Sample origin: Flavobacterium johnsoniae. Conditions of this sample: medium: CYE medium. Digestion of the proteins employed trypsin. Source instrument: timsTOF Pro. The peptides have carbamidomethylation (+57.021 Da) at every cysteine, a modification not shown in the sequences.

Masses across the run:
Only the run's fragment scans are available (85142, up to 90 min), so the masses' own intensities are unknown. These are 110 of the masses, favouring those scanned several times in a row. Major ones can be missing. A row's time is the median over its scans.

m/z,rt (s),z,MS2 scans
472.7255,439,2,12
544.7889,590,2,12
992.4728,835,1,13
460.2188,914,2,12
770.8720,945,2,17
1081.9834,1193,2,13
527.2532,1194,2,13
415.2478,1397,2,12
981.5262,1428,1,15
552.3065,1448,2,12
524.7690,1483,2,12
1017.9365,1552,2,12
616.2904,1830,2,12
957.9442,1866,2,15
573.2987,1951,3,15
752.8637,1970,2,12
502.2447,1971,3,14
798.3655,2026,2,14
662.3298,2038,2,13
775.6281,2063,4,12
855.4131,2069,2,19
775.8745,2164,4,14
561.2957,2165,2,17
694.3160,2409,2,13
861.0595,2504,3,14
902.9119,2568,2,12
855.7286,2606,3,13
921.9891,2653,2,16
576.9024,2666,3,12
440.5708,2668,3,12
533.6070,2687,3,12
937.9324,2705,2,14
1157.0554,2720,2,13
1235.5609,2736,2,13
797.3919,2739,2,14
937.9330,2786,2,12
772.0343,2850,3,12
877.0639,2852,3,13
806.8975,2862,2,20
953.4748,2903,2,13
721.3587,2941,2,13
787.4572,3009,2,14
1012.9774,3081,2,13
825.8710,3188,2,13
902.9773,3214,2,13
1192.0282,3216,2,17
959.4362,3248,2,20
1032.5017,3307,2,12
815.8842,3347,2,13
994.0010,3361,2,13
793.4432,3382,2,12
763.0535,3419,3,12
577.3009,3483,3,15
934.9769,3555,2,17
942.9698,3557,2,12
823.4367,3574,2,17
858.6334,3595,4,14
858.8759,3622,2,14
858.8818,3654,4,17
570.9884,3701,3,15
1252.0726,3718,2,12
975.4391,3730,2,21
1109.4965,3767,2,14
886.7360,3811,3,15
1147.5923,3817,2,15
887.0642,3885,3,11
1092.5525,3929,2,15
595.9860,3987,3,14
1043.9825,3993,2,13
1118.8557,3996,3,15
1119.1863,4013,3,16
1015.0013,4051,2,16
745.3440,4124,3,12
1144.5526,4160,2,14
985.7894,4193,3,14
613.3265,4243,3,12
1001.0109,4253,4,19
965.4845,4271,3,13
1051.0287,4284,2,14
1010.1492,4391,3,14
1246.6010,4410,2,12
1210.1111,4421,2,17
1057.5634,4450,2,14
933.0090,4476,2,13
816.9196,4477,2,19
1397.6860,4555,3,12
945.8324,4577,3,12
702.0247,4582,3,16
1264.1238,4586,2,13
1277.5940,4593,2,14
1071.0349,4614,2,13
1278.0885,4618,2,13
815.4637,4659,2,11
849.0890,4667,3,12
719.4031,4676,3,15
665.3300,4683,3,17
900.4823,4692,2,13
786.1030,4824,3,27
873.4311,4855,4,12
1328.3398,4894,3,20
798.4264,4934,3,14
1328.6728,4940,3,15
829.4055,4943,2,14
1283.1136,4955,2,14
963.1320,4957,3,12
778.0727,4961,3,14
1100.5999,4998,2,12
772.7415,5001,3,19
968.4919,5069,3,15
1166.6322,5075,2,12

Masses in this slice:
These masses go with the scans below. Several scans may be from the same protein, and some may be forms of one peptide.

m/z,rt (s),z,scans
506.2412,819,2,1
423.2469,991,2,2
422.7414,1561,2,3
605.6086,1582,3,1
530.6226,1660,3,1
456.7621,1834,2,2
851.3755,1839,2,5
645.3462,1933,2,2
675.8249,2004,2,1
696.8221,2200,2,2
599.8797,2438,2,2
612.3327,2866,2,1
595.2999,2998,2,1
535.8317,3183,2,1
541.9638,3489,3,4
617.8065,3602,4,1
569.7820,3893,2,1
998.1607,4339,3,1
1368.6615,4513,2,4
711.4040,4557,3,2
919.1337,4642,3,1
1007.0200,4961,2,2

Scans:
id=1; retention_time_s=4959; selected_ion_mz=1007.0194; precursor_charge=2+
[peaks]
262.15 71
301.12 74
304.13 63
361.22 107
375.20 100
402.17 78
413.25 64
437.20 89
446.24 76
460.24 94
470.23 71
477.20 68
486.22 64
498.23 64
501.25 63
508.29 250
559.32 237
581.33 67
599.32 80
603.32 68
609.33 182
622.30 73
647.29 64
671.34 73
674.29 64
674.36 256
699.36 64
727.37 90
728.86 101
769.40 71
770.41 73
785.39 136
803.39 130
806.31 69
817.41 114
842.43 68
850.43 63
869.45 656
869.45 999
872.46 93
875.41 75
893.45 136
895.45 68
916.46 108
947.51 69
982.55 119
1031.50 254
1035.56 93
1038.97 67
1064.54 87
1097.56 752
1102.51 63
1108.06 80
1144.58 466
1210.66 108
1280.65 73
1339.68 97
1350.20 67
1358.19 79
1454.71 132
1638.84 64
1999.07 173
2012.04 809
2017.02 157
Putative peptide: GVAFALDELDIPYTFVSR - 0.99
From: Shikimate dehydrogenase (SAMN05444388_105337, A0A1M5PDT7)
Peak annotations: y2 262.15, y3 361.22, b4 375.20, b5 446.24, y4 508.29, b6 559.32, y5 609.33, b7 674.36, b8-H2O 785.39, b8 803.39, y7 869.45, y15++ 893.45, b9 916.46, y8 982.55, b10 1031.50, y9 1097.56, b11 1144.58, y10 1210.66, y11 1339.68, y12 1454.71, y14 1638.84

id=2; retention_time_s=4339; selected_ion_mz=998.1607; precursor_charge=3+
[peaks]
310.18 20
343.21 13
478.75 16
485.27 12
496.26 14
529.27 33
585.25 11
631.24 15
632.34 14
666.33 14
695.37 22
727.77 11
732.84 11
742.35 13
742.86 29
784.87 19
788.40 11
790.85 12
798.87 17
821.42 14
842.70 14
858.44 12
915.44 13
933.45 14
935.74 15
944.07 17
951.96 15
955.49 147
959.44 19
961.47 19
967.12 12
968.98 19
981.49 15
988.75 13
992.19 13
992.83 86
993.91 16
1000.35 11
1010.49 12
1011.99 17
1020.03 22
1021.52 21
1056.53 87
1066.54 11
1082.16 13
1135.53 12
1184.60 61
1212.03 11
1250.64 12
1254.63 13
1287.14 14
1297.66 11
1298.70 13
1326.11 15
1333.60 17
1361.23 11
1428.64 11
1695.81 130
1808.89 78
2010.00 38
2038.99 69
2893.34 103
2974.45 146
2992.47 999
Putative peptide: QKLDFGGAYNSTAENVLQTPYTVANYK - 0.90
From: Alginate export (SAMN05444388_102158, A0A1M5ILD4)
Peak annotations: y2 310.18, b4 485.27, b5 632.34, y6 695.37, b14-H2O++ 732.84, b15++ 798.87, y7 858.44, y8 955.49, b18++ 968.98, b19-H2O++ 1010.49, y9 1056.53, y10 1184.60, y23++ 1254.63, y11 1297.66, b16 1695.81, b17 1808.89, parent 2992.47

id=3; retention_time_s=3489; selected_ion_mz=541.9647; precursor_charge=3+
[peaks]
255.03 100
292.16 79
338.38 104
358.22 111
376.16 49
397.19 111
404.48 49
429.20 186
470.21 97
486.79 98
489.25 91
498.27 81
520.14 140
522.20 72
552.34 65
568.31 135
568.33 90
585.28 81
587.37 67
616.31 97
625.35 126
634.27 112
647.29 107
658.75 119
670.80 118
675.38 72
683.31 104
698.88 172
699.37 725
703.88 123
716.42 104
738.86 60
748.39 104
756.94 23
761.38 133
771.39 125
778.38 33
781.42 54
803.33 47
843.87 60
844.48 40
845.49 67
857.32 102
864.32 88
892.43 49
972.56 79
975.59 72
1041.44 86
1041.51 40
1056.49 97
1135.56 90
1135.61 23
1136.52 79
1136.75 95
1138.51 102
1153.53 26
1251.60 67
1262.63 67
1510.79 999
Putative peptide: LNFNYKQEDLIVK - 0.99
From: Alginate export (SAMN05444388_102158, A0A1M5ILD4)
Peak annotations: y8++ 486.79, b4 489.25, y9++ 568.31, y5 587.37, y10++ 625.35, y11++ 698.88, y6 716.42, y7 844.48, y8 972.56, y12 1510.79

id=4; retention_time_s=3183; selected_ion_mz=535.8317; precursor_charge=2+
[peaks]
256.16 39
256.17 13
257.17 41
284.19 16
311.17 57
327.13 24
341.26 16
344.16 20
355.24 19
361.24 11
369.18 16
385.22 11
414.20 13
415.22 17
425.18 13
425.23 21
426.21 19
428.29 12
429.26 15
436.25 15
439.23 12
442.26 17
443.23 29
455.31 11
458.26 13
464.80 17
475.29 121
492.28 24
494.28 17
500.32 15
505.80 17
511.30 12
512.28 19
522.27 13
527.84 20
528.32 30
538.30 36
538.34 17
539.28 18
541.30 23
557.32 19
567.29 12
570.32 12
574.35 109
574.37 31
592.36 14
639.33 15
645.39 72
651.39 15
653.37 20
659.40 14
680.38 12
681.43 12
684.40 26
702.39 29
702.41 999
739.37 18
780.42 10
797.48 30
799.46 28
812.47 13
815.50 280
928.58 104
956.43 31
Putative peptide: AALIGAVNTIK - 0.99
From: Shikimate dehydrogenase (SAMN05444388_105337, A0A1M5PDT7)
Peak annotations: b3 256.17, int(ALIG) 355.24, y3 361.24, y4-NH3 458.26, y9++ 464.80, y4 475.29, y10++ 500.32, y5-NH3 557.32, y5 574.35, y6 645.39, y7-H2O 684.40, y7 702.41, y8-H2O 797.48, y8 815.50, y9 928.58

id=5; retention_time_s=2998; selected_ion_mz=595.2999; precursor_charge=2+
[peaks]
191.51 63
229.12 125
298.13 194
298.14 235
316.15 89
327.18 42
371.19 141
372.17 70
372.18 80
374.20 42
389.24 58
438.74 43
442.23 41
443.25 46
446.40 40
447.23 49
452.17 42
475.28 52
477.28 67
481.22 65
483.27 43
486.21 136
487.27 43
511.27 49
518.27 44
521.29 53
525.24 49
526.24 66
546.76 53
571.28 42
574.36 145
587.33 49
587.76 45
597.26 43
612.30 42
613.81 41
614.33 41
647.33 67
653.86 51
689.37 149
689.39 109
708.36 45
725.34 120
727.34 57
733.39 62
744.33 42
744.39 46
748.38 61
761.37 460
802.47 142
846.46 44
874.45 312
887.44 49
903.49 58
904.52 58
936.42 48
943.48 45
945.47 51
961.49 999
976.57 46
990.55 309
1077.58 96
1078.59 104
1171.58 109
Putative peptide: DLSINEELEK - 0.99
From: UvrABC system protein B (uvrB, A5FHX1)
Peak annotations: b2 229.12, b3-H2O 298.14, b3 316.15, y6-H2O++ 372.18, y3 389.24, y4 518.27, b5-NH3 526.24, y5 647.33, y6-NH3 744.33, y6 761.37, y7 874.45, y8-H2O 943.48, y8 961.49
Probably co-isolated: LSSTLDVNITK (2+, m/z 595.83): y5 574.36, y7 802.47, y9 990.55, y10 1077.58

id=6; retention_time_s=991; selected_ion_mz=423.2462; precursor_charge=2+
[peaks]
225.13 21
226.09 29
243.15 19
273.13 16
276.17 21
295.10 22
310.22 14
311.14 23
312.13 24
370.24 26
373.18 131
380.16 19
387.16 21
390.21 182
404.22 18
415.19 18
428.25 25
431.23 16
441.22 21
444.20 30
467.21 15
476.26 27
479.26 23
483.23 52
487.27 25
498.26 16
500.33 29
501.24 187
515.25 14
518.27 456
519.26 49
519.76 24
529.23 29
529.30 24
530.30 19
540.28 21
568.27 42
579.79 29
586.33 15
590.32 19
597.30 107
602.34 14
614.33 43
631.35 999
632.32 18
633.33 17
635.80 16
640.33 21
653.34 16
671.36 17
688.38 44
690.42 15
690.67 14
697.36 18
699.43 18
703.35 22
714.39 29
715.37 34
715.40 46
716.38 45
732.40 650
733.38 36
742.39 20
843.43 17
Putative peptide: LTLQNTR - 0.99
From: Alginate export (SAMN05444388_102158, A0A1M5ILD4)
Peak annotations: y2 276.17, b3-H2O 310.22, y3-NH3 373.18, y3 390.21, y4-NH3 501.24, y4 518.27, y5-NH3 614.33, y5 631.35, b6 671.36, y6-H2O 714.39, y6-NH3 715.37, y6 732.40

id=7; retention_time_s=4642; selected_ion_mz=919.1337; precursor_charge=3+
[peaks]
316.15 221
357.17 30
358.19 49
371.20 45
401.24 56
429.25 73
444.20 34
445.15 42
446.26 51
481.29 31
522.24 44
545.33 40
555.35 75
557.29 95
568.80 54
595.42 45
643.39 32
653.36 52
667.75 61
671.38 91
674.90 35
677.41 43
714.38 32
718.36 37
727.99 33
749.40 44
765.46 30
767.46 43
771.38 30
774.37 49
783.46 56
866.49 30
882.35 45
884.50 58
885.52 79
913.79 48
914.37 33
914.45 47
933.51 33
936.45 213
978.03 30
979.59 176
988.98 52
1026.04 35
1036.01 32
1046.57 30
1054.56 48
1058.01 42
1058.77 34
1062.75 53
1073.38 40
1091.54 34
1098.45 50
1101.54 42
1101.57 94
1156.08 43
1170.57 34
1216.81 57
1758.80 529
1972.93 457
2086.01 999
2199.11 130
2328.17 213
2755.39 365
Putative peptide: SLDLQILTLPDNPGVYQYYDKDGK - 0.90
From: UvrABC system protein C (uvrC, A5FM03)
Peak annotations: b3 316.15, y4-H2O 429.25, b5 557.29, b7-H2O 765.46, b7 783.46, b8-H2O 866.49, b8 884.50, y16++ 936.45, b9-H2O 979.59, y19-NH3++ 1091.54, y15 1758.80, y17 1972.93, y18 2086.01, y19 2199.11, parent 2755.39

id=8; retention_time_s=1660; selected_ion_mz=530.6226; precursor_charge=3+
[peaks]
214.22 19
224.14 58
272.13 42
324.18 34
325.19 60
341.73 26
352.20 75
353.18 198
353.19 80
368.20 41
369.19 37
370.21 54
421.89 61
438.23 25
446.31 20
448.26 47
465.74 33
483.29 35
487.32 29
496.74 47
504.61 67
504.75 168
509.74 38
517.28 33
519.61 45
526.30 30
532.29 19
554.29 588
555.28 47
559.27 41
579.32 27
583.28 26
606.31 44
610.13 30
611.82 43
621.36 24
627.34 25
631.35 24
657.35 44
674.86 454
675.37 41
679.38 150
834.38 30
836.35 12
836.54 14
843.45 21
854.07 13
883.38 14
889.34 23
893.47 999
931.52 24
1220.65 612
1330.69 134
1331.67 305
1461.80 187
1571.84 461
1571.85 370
Putative peptide: QLQIVDPDRHVNR - 0.99
From: UvrABC system protein C (uvrC, A5FM03)
Peak annotations: b2-H2O 224.14, y2-NH3 272.13, b3-H2O 352.20, b3-NH3 353.18, int(PDR) 369.19, b3 370.21, y7-H2O++ 438.23, b4 483.29, y8++ 504.75, y9++ 554.29, y11++ 674.86, b6-H2O 679.38, y7 893.47, y10 1220.65, y11-H2O 1330.69, y11-NH3 1331.67, y12 1461.80

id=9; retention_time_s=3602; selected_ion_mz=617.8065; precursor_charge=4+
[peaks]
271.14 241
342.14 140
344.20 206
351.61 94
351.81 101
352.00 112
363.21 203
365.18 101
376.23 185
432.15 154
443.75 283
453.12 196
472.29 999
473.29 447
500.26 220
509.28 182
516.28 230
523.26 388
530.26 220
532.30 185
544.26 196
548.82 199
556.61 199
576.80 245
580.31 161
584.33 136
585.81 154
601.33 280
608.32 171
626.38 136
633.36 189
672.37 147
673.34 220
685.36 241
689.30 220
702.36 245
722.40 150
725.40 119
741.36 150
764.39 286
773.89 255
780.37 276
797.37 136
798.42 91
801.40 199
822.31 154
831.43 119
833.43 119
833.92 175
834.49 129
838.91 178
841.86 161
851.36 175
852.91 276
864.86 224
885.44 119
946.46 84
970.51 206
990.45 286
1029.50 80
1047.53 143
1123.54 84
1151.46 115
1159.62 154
Putative peptide: KTDNDKLVMLGETEEYEPLSR isolated at M+1 - 0.85
From: Thymidine kinase (tdk, A5FME9)
Peak annotations: y4 472.29, b9++ 523.26, y5 601.33, b11++ 608.32, y6 764.39, y20+++ 780.37, y9 1123.54

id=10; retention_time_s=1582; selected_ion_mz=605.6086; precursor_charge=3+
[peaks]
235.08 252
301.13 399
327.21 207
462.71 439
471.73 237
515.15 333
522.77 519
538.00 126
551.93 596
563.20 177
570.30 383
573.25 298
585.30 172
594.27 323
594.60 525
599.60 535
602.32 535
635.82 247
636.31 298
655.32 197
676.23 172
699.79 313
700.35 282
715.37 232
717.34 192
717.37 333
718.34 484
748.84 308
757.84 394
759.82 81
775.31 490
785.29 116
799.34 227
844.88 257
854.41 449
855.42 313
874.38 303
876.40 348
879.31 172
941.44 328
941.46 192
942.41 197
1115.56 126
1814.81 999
Putative peptide: YHDEMVVSHDANEIR - 0.99
From: Thymidine kinase (tdk, A5FME9)
Peak annotations: b2 301.13, y8-NH3++ 462.71, y10++ 570.30, y5-NH3 585.30, parent-H2O+++ 599.60, y5 602.32, y11++ 635.82, y11++ isotope 636.31, b5 676.23, b12++ 699.79, y6 717.34, y13-H2O++ 748.84, y13++ 757.84, b6 775.31, y7 854.41, b7 874.38, y8 941.44, parent 1814.81

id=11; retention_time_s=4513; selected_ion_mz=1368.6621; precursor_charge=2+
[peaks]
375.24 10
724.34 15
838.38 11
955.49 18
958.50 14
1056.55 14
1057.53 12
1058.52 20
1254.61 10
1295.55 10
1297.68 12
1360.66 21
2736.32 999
Compared with scan 2, this peptide measures about 256.15 Da lighter. The peaks in common include that scan's y8, y9, y11 and y23++.
Putative peptide: LDFGGAYNSTAENVLQTPYTVANYK - 0.90
From: Alginate export (SAMN05444388_102158, A0A1M5ILD4)
Peak annotations: b7 724.34, b8 838.38, y8 955.49, y9 1056.55, y23++ 1254.61, y11 1297.68, parent 2736.32

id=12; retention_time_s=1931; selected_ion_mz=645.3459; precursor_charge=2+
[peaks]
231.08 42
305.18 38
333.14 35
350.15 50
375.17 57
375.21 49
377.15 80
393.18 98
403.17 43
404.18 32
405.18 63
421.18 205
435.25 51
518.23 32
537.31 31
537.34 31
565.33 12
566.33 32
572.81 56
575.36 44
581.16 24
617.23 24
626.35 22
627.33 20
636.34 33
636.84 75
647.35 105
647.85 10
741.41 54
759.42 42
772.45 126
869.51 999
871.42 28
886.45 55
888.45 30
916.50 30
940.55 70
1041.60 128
Putative peptide: none found

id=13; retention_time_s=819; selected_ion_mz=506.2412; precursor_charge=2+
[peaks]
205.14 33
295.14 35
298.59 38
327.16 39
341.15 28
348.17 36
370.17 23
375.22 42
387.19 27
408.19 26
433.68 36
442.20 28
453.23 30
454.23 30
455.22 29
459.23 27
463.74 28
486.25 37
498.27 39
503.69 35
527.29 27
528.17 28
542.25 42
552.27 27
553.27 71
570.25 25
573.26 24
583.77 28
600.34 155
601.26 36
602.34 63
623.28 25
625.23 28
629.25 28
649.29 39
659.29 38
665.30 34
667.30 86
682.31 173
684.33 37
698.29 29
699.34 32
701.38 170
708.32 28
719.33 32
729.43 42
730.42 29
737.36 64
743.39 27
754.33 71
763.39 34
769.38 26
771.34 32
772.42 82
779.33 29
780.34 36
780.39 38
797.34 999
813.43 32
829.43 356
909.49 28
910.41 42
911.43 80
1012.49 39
Putative peptide: TIDETNYR - 0.90
From: UvrABC system protein B (uvrB, A5FHX1)
Peak annotations: b5-H2O 542.25, y4 553.27, y5-NH3 665.30, y5 682.31, y6-H2O 779.33, y6 797.34

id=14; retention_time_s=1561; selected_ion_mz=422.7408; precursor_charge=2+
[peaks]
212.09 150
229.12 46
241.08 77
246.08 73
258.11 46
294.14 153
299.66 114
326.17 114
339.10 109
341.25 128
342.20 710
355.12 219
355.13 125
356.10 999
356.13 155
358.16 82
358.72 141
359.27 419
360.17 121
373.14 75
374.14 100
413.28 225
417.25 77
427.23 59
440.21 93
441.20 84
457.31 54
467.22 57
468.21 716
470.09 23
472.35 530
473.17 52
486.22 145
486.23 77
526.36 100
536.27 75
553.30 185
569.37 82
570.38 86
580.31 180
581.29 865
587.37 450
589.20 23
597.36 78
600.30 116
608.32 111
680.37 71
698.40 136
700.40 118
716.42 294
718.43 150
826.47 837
Putative peptide: QEDLIVK - 0.99
From: Alginate export (SAMN05444388_102158, A0A1M5ILD4)
Peak annotations: int(DL) 229.12, b2-NH3 241.08, b2 258.11, y3-H2O 341.25, b3-H2O 355.13, b3-NH3 356.10, int(EDL) 358.16, y6++ 358.72, y3 359.27, b3 373.14, b4-H2O 468.21, y4 472.35, b4 486.22, y5-H2O 569.37, b5-H2O 581.29, y5 587.37, b6-H2O 680.37, y6-H2O 698.40, y6 716.42

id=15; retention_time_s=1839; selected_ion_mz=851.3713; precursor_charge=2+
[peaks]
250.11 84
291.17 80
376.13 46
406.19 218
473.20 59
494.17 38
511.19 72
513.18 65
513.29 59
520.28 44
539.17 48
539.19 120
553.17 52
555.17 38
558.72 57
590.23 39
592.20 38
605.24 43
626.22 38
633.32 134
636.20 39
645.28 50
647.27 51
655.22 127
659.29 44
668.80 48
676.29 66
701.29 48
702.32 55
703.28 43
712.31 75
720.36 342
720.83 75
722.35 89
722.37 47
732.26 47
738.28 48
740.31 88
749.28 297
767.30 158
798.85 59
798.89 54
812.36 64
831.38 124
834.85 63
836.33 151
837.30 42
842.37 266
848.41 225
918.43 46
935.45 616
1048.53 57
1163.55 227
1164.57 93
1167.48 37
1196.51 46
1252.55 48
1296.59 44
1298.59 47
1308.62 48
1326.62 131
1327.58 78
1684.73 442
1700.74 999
Putative peptide: TCNYDLSQSNIDSGK - 0.99
From: UvrABC system protein C (uvrC, A5FM03)
Peak annotations: y3 291.17, b3 376.13, y4 406.19, b4 539.19, int(CNYD) 553.17, y6 633.32, b5-H2O 636.20, y7 720.36, y13++ 720.83, b6-H2O 749.28, b6 767.30, y8-NH3 831.38, b7-H2O 836.33, b7-NH3 837.30, parent-H2O++ 842.37, y8 848.41, y9-NH3 918.43, y9 935.45, y10 1048.53, y11 1163.55, y12-H2O 1308.62, y12 1326.62

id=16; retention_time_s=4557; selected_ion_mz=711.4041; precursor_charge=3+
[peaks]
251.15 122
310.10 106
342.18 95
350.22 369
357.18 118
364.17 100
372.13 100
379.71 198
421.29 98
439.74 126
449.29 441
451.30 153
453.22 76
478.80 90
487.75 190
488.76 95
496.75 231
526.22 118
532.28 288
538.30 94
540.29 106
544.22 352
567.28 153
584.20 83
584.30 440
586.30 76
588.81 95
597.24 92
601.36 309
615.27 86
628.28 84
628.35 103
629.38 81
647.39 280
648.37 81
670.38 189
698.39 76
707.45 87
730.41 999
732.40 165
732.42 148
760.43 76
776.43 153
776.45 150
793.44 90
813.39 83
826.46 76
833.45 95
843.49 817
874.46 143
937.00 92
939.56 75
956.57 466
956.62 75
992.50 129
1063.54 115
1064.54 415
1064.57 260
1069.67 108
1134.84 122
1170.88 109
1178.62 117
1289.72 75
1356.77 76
Putative peptide: HIVVPTETDALLLENNLIK - 0.99
From: UvrABC system protein C (uvrC, A5FM03)
Peak annotations: b2 251.15, int(NNL) 342.18, b3 350.22, int(LEN) 357.18, b7-H2O++ 379.71, b4 449.29, y8++ 478.80, b9-H2O++ 487.75, b9++ 496.75, b10++ 532.28, int(PTETD) 544.22, b11++ 588.81, y5 601.36, b6-H2O 629.38, b6 647.39, y6 730.41, b7 776.43, y7-NH3 826.46, y15-H2O++ 833.45, y7 843.49, b17++ 937.00, y8-NH3 939.56, y8 956.57, b9 992.50, b10 1063.54, y9 1069.67, b12 1289.72, y12 1356.77

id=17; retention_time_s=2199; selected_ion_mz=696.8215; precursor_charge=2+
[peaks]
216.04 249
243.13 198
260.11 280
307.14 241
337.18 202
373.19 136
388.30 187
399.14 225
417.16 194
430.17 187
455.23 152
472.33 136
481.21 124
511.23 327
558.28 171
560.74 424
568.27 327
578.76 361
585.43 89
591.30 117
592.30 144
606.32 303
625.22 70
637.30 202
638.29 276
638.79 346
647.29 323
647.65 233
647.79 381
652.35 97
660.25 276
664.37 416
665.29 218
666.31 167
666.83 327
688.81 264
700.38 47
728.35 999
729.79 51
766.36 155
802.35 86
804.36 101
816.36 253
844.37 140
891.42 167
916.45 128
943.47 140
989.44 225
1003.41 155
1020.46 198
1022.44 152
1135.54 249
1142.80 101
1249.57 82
Putative peptide: VCLEYHIGNCK - 0.99
From: UvrABC system protein C (uvrC, A5FM03)
Peak annotations: b2 260.11, y2 307.14, b3 373.19, y5 591.30, a5 637.30, y10-H2O++ 638.29, y10-H2O++ isotope 638.79, y10++ 647.29, y10++ isotope 647.79, b5 665.29, y6 728.35, b6 802.35, y7 891.42, y8-NH3 1003.41, y8 1020.46

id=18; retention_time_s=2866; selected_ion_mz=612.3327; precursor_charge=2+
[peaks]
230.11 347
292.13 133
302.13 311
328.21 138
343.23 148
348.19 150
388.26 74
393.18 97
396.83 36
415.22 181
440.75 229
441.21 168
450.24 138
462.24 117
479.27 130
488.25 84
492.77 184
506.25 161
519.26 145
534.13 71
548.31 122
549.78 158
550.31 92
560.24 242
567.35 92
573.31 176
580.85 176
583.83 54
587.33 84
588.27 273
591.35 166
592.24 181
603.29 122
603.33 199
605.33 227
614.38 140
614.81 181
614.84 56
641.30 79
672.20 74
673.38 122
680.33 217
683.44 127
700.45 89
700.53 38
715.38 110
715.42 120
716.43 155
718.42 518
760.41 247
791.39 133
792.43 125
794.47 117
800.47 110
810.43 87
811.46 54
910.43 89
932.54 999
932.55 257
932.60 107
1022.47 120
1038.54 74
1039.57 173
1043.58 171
Putative peptide: YQTLLGVTGSGK - 0.99
From: UvrABC system protein B (uvrB, A5FHX1)
Peak annotations: b2 292.13, y4 348.19, b3 393.18, b4-H2O 488.25, b4 506.25, y6 548.31, y7-H2O 587.33, parent-H2O++ 603.33, y7 605.33, y8 718.42, y10 932.54, y11-NH3 1043.58

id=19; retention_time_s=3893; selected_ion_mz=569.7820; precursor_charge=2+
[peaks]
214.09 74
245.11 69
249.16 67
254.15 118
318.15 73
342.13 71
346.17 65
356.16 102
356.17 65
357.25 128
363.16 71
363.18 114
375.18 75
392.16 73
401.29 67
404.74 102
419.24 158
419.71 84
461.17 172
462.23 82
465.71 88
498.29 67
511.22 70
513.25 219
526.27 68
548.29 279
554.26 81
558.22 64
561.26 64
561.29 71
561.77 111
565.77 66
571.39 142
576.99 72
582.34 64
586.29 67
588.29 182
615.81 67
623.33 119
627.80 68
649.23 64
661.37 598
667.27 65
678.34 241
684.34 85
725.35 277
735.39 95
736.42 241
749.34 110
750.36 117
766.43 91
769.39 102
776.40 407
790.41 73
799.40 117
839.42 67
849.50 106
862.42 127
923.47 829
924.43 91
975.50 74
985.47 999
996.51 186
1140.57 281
Putative peptide: TNFDLEMIR - 0.99
From: UvrABC system protein B (uvrB, A5FHX1)
Peak annotations: y3 419.24, b4-NH3 461.17, y7++ 462.23, y4 548.29, parent-NH3++ 561.26, y5 661.37, y6 776.40, y7 923.47

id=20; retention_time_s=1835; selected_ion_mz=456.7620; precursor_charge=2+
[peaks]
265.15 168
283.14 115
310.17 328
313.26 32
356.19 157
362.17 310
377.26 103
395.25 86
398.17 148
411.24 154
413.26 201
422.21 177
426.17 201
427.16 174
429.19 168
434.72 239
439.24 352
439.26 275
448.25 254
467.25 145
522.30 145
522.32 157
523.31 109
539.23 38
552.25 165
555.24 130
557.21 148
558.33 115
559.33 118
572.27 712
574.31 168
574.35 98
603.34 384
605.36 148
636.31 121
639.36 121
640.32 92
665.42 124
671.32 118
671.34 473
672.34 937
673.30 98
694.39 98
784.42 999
Putative peptide: KIVDFYK - 0.95
From: UvrABC system protein C (uvrC, A5FM03)
Peak annotations: y2 310.17, a3 313.26, int(VDF) 362.17, b4-NH3 439.26, parent-NH3++ 448.25, y4-NH3 555.24, y4 572.27, b5 603.34, y5 671.34, y6 784.42

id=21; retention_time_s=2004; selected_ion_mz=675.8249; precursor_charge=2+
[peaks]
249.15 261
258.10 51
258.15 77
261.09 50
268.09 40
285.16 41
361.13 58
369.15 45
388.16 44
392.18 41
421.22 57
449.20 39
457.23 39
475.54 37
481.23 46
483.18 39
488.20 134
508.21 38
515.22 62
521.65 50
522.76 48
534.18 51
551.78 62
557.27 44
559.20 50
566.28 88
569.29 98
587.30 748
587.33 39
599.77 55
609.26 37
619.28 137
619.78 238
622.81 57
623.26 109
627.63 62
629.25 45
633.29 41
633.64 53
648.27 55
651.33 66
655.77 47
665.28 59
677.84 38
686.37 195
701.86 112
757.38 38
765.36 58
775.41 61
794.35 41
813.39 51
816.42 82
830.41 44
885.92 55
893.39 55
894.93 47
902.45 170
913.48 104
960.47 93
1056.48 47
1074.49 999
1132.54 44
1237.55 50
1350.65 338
Putative peptide: not identified

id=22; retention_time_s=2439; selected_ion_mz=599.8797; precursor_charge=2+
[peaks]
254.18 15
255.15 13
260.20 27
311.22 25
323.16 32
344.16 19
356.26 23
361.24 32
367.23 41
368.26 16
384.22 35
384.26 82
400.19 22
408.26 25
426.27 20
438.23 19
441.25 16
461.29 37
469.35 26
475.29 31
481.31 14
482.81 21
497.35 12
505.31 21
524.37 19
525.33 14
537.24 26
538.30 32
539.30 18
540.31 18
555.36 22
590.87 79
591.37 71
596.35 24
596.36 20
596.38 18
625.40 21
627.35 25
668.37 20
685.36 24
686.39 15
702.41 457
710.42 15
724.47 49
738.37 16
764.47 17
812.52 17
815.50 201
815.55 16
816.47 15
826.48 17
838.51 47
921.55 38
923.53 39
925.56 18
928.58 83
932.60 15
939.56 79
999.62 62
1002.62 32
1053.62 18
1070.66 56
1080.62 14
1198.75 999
Against scan 4, this peptide measures about 128.10 Da heavier. The peaks in common include that scan's y3, y4, y7, y8 and y9. Shifted by that mass: that scan's b3 to 384.26 (b4 here).
Putative peptide: KAALIGAVNTIK - 0.99
From: Shikimate dehydrogenase (SAMN05444388_105337, A0A1M5PDT7)
Peak annotations: y2 260.20, y3 361.24, b4-NH3 367.23, b4 384.26, y8++ 408.26, a5 469.35, y4 475.29, b5 497.35, parent-H2O++ 590.87, parent-NH3++ 591.37, b7 625.40, y7 702.41, b8 724.47, y8 815.50, b9 838.51, b10-H2O 921.55, y9 928.58, b10 939.56, y10 999.62, y11-NH3 1053.62, y11 1070.66, parent 1198.75

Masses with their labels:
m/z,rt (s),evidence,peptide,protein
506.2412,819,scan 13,TIDETNYR,uvrB
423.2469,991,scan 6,LTLQNTR,Alginate export (A0A1M5ILD4)
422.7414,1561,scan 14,QEDLIVK,Alginate export (A0A1M5ILD4)
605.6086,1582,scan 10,YHDEMVVSHDANEIR,tdk
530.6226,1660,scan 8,QLQIVDPDRHVNR,uvrC
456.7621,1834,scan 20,KIVDFYK,uvrC
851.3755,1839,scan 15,TCNYDLSQSNIDSGK,uvrC
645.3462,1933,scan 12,no label,-
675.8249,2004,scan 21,no label,-
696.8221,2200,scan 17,VCLEYHIGNCK,uvrC
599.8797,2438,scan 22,KAALIGAVNTIK,Shikimate dehydrogenase (A0A1M5PDT7)
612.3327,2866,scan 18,YQTLLGVTGSGK,uvrB
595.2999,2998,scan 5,DLSINEELEK,uvrB
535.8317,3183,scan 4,AALIGAVNTIK,Shikimate dehydrogenase (A0A1M5PDT7)
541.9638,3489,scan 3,LNFNYKQEDLIVK,Alginate export (A0A1M5ILD4)
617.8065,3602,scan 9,KTDNDKLVMLGETEEYEPLSR isolated at M+1,tdk
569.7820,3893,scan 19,TNFDLEMIR,uvrB
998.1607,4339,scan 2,QKLDFGGAYNSTAENVLQTPYTVANYK,Alginate export (A0A1M5ILD4)
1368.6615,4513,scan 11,LDFGGAYNSTAENVLQTPYTVANYK,Alginate export (A0A1M5ILD4)
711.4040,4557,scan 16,HIVVPTETDALLLENNLIK,uvrC
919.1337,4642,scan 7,SLDLQILTLPDNPGVYQYYDKDGK,uvrC
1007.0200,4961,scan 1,GVAFALDELDIPYTFVSR,Shikimate dehydrogenase (A0A1M5PDT7)

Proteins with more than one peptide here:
- Scans 1, 4 and 22: 3 peptides of Shikimate dehydrogenase (SAMN05444388_105337, A0A1M5PDT7). These scans cover residues 83-94 and 137-154 of its 249 residues.
- Scans 2, 3, 6, 11 and 14: 5 peptides of Alginate export (SAMN05444388_102158, A0A1M5ILD4). These scans cover residues 59-78 and 150-176 of its 419 residues.
- Scans 5, 13, 18 and 19: 4 peptides of UvrABC system protein B (uvrB, A5FHX1). These scans cover residues 32-43, 110-119, 288-296 and 562-569 of its 663 residues.
- Scans 7, 8, 15, 16, 17 and 20: 6 peptides of UvrABC system protein C (uvrC, A5FM03). These scans cover residues 5-28, 67-85, 152-166, 169-179, 361-373 and 589-595 of its 597 residues.
- Scans 9 and 10: 2 peptides of Thymidine kinase (tdk, A5FME9). These scans cover residues 56-70 and 163-183 of its 194 residues.